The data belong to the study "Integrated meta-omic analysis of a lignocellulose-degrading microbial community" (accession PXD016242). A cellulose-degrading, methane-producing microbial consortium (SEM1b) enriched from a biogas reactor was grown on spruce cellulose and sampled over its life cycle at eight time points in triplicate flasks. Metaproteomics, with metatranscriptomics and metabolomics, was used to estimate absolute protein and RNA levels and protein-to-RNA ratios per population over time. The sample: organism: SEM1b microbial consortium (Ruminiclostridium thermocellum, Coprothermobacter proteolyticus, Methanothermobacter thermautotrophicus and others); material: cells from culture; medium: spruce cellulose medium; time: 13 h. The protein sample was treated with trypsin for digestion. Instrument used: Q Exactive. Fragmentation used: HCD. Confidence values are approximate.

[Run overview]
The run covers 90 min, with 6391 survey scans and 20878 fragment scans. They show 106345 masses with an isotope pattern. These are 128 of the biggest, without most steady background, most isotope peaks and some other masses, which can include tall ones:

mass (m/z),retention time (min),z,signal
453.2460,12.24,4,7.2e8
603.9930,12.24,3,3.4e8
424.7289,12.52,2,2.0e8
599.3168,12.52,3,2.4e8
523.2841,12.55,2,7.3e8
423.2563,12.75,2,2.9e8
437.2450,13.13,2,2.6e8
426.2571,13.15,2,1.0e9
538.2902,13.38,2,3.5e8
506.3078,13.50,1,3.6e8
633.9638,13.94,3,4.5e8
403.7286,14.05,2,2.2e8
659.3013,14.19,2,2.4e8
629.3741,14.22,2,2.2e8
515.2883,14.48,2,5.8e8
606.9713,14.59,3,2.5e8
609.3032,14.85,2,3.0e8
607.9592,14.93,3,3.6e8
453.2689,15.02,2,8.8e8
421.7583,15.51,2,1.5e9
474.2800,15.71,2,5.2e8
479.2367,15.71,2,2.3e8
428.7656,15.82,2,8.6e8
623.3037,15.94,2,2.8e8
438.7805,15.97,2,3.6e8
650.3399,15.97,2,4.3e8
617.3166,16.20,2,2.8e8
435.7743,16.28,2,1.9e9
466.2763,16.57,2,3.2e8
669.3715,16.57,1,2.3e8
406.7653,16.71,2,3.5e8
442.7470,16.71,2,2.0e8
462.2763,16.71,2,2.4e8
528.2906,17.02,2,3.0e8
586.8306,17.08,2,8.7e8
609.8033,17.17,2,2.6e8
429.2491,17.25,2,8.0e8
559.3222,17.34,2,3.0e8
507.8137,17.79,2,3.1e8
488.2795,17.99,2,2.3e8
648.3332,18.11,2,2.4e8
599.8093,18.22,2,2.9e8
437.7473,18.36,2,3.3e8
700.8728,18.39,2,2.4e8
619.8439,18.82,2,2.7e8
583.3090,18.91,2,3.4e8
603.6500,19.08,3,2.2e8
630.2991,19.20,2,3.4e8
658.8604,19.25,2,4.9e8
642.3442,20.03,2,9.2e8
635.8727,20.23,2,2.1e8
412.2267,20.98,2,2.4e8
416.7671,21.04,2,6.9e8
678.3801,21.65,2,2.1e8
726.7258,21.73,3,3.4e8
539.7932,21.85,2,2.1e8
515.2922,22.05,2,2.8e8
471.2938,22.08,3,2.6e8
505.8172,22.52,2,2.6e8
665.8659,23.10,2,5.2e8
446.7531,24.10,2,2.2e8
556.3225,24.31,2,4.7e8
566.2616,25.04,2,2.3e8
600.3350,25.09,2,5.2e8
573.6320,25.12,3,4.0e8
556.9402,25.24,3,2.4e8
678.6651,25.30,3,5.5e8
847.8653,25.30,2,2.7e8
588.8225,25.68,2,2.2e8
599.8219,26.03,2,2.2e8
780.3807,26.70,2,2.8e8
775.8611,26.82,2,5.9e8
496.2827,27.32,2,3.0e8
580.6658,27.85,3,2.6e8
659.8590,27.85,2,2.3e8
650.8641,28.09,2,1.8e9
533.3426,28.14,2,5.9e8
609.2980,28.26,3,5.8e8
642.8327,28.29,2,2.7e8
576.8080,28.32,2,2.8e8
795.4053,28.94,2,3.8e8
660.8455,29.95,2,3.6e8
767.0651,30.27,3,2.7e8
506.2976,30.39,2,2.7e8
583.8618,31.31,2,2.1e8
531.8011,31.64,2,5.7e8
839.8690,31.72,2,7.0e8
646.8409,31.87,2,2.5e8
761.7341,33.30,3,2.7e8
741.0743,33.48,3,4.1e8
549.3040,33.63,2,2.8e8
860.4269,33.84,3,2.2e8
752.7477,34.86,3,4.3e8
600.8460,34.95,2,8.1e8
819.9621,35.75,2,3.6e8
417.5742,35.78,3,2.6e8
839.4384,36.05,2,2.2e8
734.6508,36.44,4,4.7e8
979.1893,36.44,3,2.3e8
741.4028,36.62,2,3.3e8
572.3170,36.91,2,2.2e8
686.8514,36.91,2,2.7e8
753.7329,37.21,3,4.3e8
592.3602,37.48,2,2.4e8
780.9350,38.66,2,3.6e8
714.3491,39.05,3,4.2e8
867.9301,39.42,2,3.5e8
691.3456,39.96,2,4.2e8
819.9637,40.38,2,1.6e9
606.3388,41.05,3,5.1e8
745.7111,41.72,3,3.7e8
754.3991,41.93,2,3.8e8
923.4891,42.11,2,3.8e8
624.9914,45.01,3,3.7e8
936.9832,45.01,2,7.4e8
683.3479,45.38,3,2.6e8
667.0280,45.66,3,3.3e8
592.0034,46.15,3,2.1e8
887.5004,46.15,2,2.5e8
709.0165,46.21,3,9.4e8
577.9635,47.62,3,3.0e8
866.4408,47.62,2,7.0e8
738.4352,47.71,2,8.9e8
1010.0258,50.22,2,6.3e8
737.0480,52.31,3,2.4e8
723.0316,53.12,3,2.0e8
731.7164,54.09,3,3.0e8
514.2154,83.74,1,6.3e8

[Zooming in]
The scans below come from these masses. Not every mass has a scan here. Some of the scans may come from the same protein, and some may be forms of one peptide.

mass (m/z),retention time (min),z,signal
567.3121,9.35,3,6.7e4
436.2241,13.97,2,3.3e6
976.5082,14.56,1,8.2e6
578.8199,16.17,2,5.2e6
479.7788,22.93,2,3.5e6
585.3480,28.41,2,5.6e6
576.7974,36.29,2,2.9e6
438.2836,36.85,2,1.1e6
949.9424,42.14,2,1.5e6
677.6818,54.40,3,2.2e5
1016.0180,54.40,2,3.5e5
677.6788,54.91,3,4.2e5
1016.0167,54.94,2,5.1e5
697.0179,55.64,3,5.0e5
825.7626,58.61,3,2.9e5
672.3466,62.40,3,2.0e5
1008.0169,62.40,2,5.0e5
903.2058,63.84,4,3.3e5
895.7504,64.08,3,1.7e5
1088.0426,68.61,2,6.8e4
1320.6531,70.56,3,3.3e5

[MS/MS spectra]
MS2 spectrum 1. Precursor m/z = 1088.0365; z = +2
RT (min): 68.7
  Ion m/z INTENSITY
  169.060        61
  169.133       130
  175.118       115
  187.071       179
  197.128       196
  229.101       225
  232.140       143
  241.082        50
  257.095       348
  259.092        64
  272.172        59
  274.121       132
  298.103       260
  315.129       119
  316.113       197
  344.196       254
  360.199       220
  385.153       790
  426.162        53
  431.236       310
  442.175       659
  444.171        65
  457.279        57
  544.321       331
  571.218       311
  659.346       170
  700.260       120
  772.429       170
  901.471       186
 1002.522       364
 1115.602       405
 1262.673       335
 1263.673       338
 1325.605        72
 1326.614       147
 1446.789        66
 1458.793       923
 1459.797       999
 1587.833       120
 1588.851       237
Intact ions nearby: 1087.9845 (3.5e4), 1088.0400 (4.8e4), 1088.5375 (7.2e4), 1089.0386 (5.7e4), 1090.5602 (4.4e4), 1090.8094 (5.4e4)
Matched peaks: 175.118 is y1, 232.140 is y2, 360.199 is y3, 431.236 is y4, 544.321 is y5, 659.346 is y6, 772.429 is y7, 901.471 is y8, 1002.522 is y9, 1115.602 is y10, 1262.673 is y11, 1458.793 is y13, 1587.833 is y14, 274.121 is b2, 385.153 is b3-NH3, 442.175 is b4-NH3, 571.218 is b5-NH3, 700.260 is b6-NH3, 169.060 is internal-GE-H2O, 169.133 is internal-PV-CO, 187.071 is internal-GE, 197.128 is internal-PV, 241.082 is internal-EE-H2O, 259.092 is internal-EE, 298.103 is internal-GEE-H2O, 315.129 is internal-QGE, 316.113 is internal-GEE, 344.196 is internal-PVF, 444.171 is internal-QGEE, 457.279 is internal-PVFL, 1263.673 is y11 isotope, 1459.797 is y13 isotope
Proposed sequence: C(cam)IQGEEPVFLTELDLAQGR 99%
Source protein: ATP-dependent Clp protease ATP-binding subunit ClpX (clpX, B5Y8Q7, Coprothermobacter proteolyticus)

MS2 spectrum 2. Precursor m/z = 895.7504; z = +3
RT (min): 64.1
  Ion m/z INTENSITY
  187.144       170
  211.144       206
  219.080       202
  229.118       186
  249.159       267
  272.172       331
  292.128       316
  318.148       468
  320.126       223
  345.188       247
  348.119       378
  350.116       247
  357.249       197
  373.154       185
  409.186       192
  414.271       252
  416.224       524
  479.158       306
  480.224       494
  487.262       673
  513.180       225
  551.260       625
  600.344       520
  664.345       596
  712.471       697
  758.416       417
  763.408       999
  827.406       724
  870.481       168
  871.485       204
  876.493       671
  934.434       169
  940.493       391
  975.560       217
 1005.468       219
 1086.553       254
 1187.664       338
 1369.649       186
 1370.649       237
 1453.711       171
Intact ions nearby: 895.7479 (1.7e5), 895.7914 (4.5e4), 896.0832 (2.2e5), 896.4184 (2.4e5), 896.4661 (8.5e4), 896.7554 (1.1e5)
Matched peaks: no ion series assigned
Proposed sequence: unassigned

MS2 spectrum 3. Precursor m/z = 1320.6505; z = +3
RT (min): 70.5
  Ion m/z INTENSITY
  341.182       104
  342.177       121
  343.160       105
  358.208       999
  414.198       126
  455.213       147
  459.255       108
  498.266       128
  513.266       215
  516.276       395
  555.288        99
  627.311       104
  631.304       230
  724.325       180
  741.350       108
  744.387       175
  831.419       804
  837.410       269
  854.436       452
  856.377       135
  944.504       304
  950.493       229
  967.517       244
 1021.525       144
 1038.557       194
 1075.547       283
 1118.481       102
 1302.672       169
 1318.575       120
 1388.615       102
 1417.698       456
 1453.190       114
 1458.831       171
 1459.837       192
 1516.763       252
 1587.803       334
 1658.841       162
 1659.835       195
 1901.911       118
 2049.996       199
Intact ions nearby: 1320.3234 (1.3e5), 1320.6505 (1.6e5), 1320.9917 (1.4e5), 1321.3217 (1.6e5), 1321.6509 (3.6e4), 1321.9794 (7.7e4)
Matched peaks: no ion series assigned
Proposed sequence: no reliable match

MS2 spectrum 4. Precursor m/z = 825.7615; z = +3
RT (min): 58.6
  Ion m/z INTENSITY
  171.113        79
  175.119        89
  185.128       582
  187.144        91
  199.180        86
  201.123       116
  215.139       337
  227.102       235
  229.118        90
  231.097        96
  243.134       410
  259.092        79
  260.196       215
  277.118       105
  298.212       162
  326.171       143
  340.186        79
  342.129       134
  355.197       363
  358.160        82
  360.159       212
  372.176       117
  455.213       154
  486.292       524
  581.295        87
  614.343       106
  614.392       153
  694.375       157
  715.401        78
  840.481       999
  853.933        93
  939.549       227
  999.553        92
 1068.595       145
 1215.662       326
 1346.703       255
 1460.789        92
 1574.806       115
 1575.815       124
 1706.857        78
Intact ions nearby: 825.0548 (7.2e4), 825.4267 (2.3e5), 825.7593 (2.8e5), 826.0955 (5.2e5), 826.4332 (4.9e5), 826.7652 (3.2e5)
Matched peaks: 260.196 is y2, 486.292 is y4, 614.392 is y5, 840.481 is y7, 939.549 is y8, 1068.595 is y9, 1215.662 is y10, 1346.703 is y11, 1574.806 is y13, 185.128 is b2, 298.212 is b3, 187.144 is internal-TL-CO, 201.123 is internal-DL-CO, 215.139 is internal-TL, 227.102 is internal-PE, 229.118 is internal-DL, 231.097 is internal-ET, 243.134 is internal-LE, 259.092 is internal-EE, 277.118 is internal-FE, 326.171 is internal-EVP, 340.186 is internal-PEI, 355.197 is internal-PEK, 360.159 is internal-LMD, 372.176 is internal-LEE, 455.213 is internal-EVPE, 581.295 is internal-PEKPE, 694.375 is internal-PEKPEI, 1575.815 is y13 isotope
Proposed sequence: AILEETLMDLMFEVPEKPEIK 99%
Source protein: ATP-dependent Clp protease ATP-binding subunit ClpX (clpX, B5Y8Q7, Coprothermobacter proteolyticus)

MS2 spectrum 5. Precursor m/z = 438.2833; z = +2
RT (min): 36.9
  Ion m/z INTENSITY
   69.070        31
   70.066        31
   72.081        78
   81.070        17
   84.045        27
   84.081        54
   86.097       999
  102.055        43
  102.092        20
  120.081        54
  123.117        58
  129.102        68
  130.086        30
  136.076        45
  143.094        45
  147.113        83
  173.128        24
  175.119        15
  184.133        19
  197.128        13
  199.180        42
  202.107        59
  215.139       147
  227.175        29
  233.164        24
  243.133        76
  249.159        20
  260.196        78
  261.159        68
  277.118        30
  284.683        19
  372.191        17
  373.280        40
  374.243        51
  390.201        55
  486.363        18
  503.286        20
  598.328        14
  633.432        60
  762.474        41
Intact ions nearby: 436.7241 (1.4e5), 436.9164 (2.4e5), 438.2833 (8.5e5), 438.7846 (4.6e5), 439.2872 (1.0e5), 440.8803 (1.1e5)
Matched peaks: 147.113 is y1, 260.196 is y2, 373.280 is y3, 486.363 is y4, 633.432 is y5, 762.474 is y6, 243.133 is b2, 390.201 is b3, 503.286 is b4, 129.102 is y1-H2O, 130.086 is y1-NH3, 372.191 is b3-H2O, 215.139 is a2, 199.180 is internal-LL-CO, 227.175 is internal-LL, 233.164 is internal-FL-CO, 261.159 is internal-FL, 277.118 is internal-EF, 374.243 is internal-FLL, 84.045 is Imm-E-H2O, 84.081 is Imm-K-NH3, 86.097 is Imm-L/I, 102.055 is Imm-E, 120.081 is Imm-F
Proposed sequence: IEFLLLK 99%
Source protein: S-adenosylmethionine:tRNA ribosyltransferase-isomerase (queA, A0A1H3DVN8, Tepidimicrobium xylanilyticum)

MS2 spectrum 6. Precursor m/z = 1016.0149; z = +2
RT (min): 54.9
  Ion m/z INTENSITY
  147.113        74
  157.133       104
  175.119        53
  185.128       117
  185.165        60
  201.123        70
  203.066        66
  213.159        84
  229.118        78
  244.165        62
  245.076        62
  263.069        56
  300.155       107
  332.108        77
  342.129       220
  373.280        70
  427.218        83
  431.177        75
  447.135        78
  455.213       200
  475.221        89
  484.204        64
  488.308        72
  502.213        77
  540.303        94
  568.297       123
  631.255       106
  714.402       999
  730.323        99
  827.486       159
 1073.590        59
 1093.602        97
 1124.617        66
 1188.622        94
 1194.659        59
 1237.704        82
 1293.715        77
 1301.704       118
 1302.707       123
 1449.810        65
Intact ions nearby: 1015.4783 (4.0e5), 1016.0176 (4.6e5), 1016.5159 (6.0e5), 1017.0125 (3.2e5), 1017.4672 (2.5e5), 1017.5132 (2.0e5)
Matched peaks: 147.113 is y1, 373.280 is y3, 488.308 is y4, 714.402 is y6, 827.486 is y7, 1073.590 is y9, 1188.622 is y10, 1301.704 is y11, 185.128 is b2, 300.155 is b3, 502.213 is b5, 631.255 is b6, 730.323 is b7, 1124.617 is y10-CH4SO, 1237.704 is y11-CH4SO, 484.204 is b5-H2O, 157.133 is a2, 185.165 is internal-VL-CO, 201.123 is internal-LD-CO, 203.066 is internal-DS, 213.159 is internal-VL, 229.118 is internal-LD, 245.076 is internal-DE, 263.069 is internal-DM(ox), 332.108 is internal-SDE, 342.129 is internal-PED, 431.177 is internal-LDSD, 447.135 is internal-DSDE, 455.213 is internal-IPED, 475.221 is internal-VLDM(ox), 568.297 is internal-PEDLL, 1302.707 is y11 isotope
Proposed sequence: ALDSDEVLDM(ox)VIPEDLLK 99%
Source protein: ATP-dependent Clp protease ATP-binding subunit ClpX (clpX, B5Y8Q7, Coprothermobacter proteolyticus)

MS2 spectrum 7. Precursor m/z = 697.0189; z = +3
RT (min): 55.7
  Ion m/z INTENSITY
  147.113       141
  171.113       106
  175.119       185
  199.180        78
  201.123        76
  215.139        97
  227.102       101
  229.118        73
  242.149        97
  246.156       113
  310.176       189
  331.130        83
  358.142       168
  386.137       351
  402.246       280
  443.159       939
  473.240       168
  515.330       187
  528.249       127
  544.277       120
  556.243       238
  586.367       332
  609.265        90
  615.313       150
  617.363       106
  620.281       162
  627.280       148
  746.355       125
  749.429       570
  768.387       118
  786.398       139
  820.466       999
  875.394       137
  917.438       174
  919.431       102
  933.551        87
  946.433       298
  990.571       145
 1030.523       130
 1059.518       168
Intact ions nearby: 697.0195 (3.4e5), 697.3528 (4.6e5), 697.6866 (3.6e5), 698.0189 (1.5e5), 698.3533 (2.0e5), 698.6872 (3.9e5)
Matched peaks: 147.113 is y1, 310.176 is y2, 473.240 is y3, 544.277 is y4, 615.313 is y5, 746.355 is y6, 875.394 is y7, 946.433 is y8, 1059.518 is y9, 786.398 is b8, 917.438 is b9, 1030.523 is b10, 227.102 is b2-NH3, 768.387 is b8-H2O
Proposed sequence: DKDAVVASMLIAEMAAYYK 99%
Source protein: Phosphoglucomutase (Cthe_1265, A3DEW8, Acetivibrio thermocellus)

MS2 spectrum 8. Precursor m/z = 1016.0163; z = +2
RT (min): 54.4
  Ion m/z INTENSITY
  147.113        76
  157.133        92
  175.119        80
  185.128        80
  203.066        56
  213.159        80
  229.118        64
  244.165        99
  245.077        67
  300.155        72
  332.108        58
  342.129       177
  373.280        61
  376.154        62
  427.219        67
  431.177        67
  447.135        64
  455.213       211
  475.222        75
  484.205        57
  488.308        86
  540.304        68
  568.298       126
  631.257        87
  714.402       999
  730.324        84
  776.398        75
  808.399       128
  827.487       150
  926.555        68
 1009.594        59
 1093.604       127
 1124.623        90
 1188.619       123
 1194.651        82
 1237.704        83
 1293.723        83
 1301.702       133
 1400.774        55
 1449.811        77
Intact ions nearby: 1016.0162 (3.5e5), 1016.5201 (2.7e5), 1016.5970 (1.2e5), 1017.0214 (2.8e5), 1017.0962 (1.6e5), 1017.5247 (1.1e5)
The same precursor as scan 6. Shared peaks include that scan's b7, y1, y3, y4, y6, y7, y10 and y11.
Matched peaks: 147.113 is y1, 373.280 is y3, 488.308 is y4, 714.402 is y6, 827.487 is y7, 926.555 is y8, 1188.619 is y10, 1301.702 is y11, 1400.774 is y12, 185.128 is b2, 300.155 is b3, 631.257 is b6, 730.324 is b7, 1009.594 is y9-CH4SO, 1124.623 is y10-CH4SO, 1237.704 is y11-CH4SO, 484.205 is b5-H2O, 157.133 is a2, 203.066 is internal-DS, 229.118 is internal-LD, 245.077 is internal-DE, 332.108 is internal-SDE, 342.129 is internal-PED, 376.154 is internal-LDM(ox), 431.177 is internal-LDSD, 447.135 is internal-DSDE, 455.213 is internal-IPED, 475.222 is internal-VLDM(ox), 568.298 is internal-PEDLL
Proposed sequence: ALDSDEVLDM(ox)VIPEDLLK 99%
Source protein: ATP-dependent Clp protease ATP-binding subunit ClpX (clpX, B5Y8Q7, Coprothermobacter proteolyticus)
Likely also present: IVITGVGVVTPFGVGLQTFK/2 at m/z 1016.60, with 213.159 is b2, 1093.604 is y10, 1194.651 is y11, 1293.723 is y12, 1449.811 is y14

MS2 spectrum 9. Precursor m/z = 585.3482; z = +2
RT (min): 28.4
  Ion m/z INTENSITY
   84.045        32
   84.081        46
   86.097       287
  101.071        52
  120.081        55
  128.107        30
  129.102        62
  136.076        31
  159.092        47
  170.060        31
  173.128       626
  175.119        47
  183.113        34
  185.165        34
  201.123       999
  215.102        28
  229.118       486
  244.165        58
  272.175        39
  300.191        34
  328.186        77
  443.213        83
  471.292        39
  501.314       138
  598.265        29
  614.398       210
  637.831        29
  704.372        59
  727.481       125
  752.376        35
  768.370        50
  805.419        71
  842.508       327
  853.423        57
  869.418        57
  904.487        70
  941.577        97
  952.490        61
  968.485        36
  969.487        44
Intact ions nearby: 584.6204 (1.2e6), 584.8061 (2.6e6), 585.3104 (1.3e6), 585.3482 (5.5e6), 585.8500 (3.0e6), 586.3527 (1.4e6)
Matched peaks: 244.165 is y2, 501.314 is y4, 614.398 is y5, 727.481 is y6, 842.508 is y7, 941.577 is y8, 471.292 is y8++, 229.118 is b2, 328.186 is b3, 443.213 is b4, 129.102 is y1-H2O, 201.123 is a2, 300.191 is a3, 215.102 is internal-VD, 84.081 is Imm-K-NH3, 86.097 is Imm-L/I
Proposed sequence: DLVDILTRPK 99%
Source protein: ATP-dependent Clp protease ATP-binding subunit ClpX (clpX, B5Y8Q7, Coprothermobacter proteolyticus)
Likely also present: TVVTGIEM(ox)FR/2 at m/z 584.81, with 175.119 is y1, 598.265 is y4, 768.370 is y6, 869.418 is y7, 968.485 is y8

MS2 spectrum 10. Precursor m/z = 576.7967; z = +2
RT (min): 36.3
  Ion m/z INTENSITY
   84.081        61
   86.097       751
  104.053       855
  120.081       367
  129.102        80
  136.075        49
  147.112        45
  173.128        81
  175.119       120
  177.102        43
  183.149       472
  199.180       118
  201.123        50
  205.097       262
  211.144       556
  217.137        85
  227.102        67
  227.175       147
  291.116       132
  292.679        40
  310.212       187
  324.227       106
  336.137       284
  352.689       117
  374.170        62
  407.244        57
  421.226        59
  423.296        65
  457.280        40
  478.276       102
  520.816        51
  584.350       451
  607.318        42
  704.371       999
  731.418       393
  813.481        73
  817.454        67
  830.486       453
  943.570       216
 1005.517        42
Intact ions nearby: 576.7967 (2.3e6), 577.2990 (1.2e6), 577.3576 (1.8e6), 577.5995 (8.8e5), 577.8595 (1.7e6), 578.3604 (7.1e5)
Matched peaks: 175.119 is y1, 478.276 is y4, 607.318 is y5, 704.371 is y6, 352.689 is y6++, 817.454 is y7, 1005.517 is y9, 205.097 is b2, 336.137 is b3, 177.102 is a2, 183.149 is internal-IP-CO, 211.144 is internal-IP, 227.102 is internal-PE, 374.170 is internal-PEF, 86.097 is Imm-L/I, 104.053 is Imm-M, 120.081 is Imm-F
Proposed sequence: FGMIPEFVGR 99%
Source protein: ATP-dependent Clp protease ATP-binding subunit ClpX (clpX, B5Y8Q7, Coprothermobacter proteolyticus)

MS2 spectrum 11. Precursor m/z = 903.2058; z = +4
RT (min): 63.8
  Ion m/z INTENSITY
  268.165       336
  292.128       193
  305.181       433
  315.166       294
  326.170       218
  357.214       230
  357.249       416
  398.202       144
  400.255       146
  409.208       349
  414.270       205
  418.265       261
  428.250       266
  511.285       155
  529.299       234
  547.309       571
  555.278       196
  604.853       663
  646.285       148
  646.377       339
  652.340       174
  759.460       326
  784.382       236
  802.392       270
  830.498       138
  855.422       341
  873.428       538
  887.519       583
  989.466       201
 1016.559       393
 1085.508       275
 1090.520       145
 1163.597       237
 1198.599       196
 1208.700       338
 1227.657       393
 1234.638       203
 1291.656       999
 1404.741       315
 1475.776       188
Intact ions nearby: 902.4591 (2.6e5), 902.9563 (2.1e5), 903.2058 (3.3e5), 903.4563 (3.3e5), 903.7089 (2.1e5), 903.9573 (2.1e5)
Matched peaks: no ion series assigned
Proposed sequence: not identified

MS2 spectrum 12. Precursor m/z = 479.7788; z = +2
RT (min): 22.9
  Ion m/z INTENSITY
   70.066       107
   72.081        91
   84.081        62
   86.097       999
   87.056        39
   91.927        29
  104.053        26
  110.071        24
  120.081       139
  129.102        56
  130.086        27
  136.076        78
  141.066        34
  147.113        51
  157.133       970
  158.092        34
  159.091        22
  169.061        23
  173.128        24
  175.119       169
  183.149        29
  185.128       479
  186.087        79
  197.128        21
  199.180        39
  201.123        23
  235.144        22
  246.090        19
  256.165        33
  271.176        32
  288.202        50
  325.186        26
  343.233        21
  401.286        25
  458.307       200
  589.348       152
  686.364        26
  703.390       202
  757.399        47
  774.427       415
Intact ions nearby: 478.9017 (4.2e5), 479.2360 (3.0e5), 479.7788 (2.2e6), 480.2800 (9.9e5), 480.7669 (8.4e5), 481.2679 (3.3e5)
Matched peaks: 175.119 is y1, 288.202 is y2, 401.286 is y3, 458.307 is y4, 589.348 is y5, 703.390 is y6, 774.427 is y7, 185.128 is b2, 256.165 is b3, 158.092 is y1-NH3, 271.176 is y2-NH3, 686.364 is y6-NH3, 757.399 is y7-NH3, 157.133 is a2, 186.087 is internal-AN, 246.090 is internal-NM, 86.097 is Imm-L/I, 87.056 is Imm-N, 104.053 is Imm-M
Proposed sequence: ALANMGLLR 99%
Source protein: Uronate isomerase (uxaC, L7VQK5, Thermoclostridium stercorarium)

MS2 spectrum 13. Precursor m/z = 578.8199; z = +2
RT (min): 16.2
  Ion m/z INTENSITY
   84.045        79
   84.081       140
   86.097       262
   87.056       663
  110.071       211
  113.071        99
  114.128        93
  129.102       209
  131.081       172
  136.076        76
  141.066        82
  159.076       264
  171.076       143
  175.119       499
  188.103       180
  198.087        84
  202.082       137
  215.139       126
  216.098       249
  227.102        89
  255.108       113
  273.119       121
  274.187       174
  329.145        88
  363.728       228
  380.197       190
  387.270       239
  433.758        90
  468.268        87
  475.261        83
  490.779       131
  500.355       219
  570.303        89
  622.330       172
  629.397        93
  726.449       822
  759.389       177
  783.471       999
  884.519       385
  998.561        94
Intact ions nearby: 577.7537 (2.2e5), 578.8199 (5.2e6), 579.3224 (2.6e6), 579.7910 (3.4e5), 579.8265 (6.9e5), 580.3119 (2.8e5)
Matched peaks: 175.119 is y1, 274.187 is y2, 387.270 is y3, 500.355 is y4, 629.397 is y5, 726.449 is y6, 363.728 is y6++, 783.471 is y7, 884.519 is y8, 998.561 is y9, 159.076 is b2, 273.119 is b3, 433.758 is y8-H2O++, 490.779 is y9-H2O++, 141.066 is b2-H2O, 255.108 is b3-H2O, 131.081 is a2, 570.303 is parent-NH3++, 188.103 is internal-NT-CO, 198.087 is internal-NT-H2O, 202.082 is internal-SN, 216.098 is internal-NT, 227.102 is internal-PE, 84.045 is Imm-E-H2O, 86.097 is Imm-L/I, 87.056 is Imm-N
Proposed sequence: ASNTGPEIIVR 99%
Source protein: Phosphomannomutase/phosphoglucomutase (PMM /PGM) (COPRO5265_0166, B5Y6Y9, Coprothermobacter proteolyticus)

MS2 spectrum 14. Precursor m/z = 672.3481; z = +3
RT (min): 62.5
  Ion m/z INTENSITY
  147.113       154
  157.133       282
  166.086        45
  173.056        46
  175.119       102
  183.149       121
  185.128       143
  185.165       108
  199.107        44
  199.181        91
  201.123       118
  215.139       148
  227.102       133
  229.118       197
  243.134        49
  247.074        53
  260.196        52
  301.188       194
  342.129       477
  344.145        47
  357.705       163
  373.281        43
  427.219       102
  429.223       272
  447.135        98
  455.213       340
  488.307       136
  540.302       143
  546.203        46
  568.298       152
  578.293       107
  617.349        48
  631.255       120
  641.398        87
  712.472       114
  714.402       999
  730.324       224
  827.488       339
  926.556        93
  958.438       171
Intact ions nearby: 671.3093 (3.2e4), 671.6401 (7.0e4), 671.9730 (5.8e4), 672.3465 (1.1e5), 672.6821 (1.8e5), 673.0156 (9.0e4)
Against scan 6, this peptide measures about 15.99 Da lighter. Recurring here: scan 6's b2, b6, b7, y1, y3, y4, y6 and y7.
Matched peaks: 147.113 is y1, 260.196 is y2, 373.281 is y3, 488.307 is y4, 617.349 is y5, 714.402 is y6, 357.705 is y6++, 827.488 is y7, 926.556 is y8, 185.128 is b2, 631.255 is b6, 730.324 is b7, 958.438 is b9, 157.133 is a2, 199.107 is internal-PE-CO, 201.123 is internal-LD-CO, 227.102 is internal-PE, 229.118 is internal-LD, 247.074 is internal-DM, 342.129 is internal-PED, 344.145 is internal-DEV, 447.135 is internal-DSDE, 455.213 is internal-IPED, 568.298 is internal-PEDLL
Proposed sequence: ALDSDEVLDMVIPEDLLK 99%
Source protein: ATP-dependent Clp protease ATP-binding subunit ClpX (clpX, B5Y8Q7, Coprothermobacter proteolyticus)

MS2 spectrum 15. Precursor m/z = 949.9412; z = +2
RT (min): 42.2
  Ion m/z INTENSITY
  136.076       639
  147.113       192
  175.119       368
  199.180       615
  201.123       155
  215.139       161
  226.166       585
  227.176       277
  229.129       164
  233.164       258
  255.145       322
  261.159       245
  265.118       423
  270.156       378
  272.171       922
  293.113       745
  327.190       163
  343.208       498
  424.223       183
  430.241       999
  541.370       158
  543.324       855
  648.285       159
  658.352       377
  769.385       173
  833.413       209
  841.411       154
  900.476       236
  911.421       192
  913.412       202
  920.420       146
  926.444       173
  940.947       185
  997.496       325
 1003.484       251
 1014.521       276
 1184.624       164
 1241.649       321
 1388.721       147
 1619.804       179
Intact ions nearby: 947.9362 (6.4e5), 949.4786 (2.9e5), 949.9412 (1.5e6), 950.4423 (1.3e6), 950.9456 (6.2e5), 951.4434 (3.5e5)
Matched peaks: no ion series assigned
Proposed sequence: unidentified

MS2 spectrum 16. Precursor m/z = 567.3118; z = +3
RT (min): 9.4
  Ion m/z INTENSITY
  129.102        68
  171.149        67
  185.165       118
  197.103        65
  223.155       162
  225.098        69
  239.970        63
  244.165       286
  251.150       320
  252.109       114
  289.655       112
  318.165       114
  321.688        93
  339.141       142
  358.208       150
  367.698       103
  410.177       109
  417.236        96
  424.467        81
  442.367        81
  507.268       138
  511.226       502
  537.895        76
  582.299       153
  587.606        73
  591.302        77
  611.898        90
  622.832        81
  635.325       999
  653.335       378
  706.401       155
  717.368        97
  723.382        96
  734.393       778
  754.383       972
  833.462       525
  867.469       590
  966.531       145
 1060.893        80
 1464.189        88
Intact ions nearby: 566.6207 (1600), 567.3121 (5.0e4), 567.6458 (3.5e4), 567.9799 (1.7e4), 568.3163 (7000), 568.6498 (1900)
Matched peaks: 244.165 is y2, 358.208 is y3, 582.299 is y5, 653.335 is y6, 754.383 is y7, 867.469 is y8, 966.531 is y9, 251.150 is b2, 507.268 is b5, 289.655 is b6++, 635.325 is b7, 318.165 is b7++, 734.393 is b8, 367.698 is b8++, 833.462 is b9, 417.236 is b9++, 129.102 is y1-H2O, 717.368 is b8-NH3, 223.155 is a2, 706.401 is a8, 197.103 is internal-SH-CO, 225.098 is internal-SH, 252.109 is internal-HN, 339.141 is internal-SHN, 410.177 is internal-ASHN
Proposed sequence: HLNAAAGVVITASHNPK 99%
Source protein: Phosphoglucomutase (Cthe_1265, A3DEW8, Acetivibrio thermocellus)

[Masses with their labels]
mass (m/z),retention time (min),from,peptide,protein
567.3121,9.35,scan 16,HLNAAAGVVITASHNPK,Phosphoglucomutase (A3DEW8)
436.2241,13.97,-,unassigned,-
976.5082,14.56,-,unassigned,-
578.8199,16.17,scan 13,ASNTGPEIIVR,Phosphomannomutase/phosphoglucomutase (PMM /PGM) (B5Y6Y9)
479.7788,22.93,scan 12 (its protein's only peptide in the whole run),ALANMGLLR,uxaC (rests on one peptide)
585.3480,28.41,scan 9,DLVDILTRPK,clpX
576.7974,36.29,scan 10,FGMIPEFVGR,clpX
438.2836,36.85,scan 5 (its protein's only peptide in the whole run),IEFLLLK,queA (rests on one peptide)
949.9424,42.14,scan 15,unassigned,-
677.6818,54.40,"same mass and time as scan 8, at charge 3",ALDSDEVLDM(ox)VIPEDLLK,clpX
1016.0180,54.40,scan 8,ALDSDEVLDM(ox)VIPEDLLK,clpX
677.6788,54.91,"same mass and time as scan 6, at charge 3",ALDSDEVLDM(ox)VIPEDLLK,clpX
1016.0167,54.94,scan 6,ALDSDEVLDM(ox)VIPEDLLK,clpX
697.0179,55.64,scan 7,DKDAVVASMLIAEMAAYYK,Phosphoglucomutase (A3DEW8)
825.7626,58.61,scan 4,AILEETLMDLMFEVPEKPEIK,clpX
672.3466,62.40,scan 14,ALDSDEVLDMVIPEDLLK,clpX
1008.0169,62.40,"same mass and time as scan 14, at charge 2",ALDSDEVLDMVIPEDLLK,clpX
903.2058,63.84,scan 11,unassigned,-
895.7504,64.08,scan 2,unassigned,-
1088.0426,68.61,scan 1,C(cam)IQGEEPVFLTELDLAQGR,clpX
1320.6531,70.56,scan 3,unassigned,-

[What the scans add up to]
- Scans 1, 4, 6, 8, 9, 10 and 14: 5 peptides of ATP-dependent Clp protease ATP-binding subunit ClpX (clpX, B5Y8Q7, Coprothermobacter proteolyticus). These scans cover residues 271-298, 312-321, 365-385 and 393-411 of its 417 residues.
- Scans 7 and 16: 2 peptides of Phosphoglucomutase (Cthe_1265, A3DEW8, Acetivibrio thermocellus). These scans cover residues 132-148 and 416-434 of its 578 residues.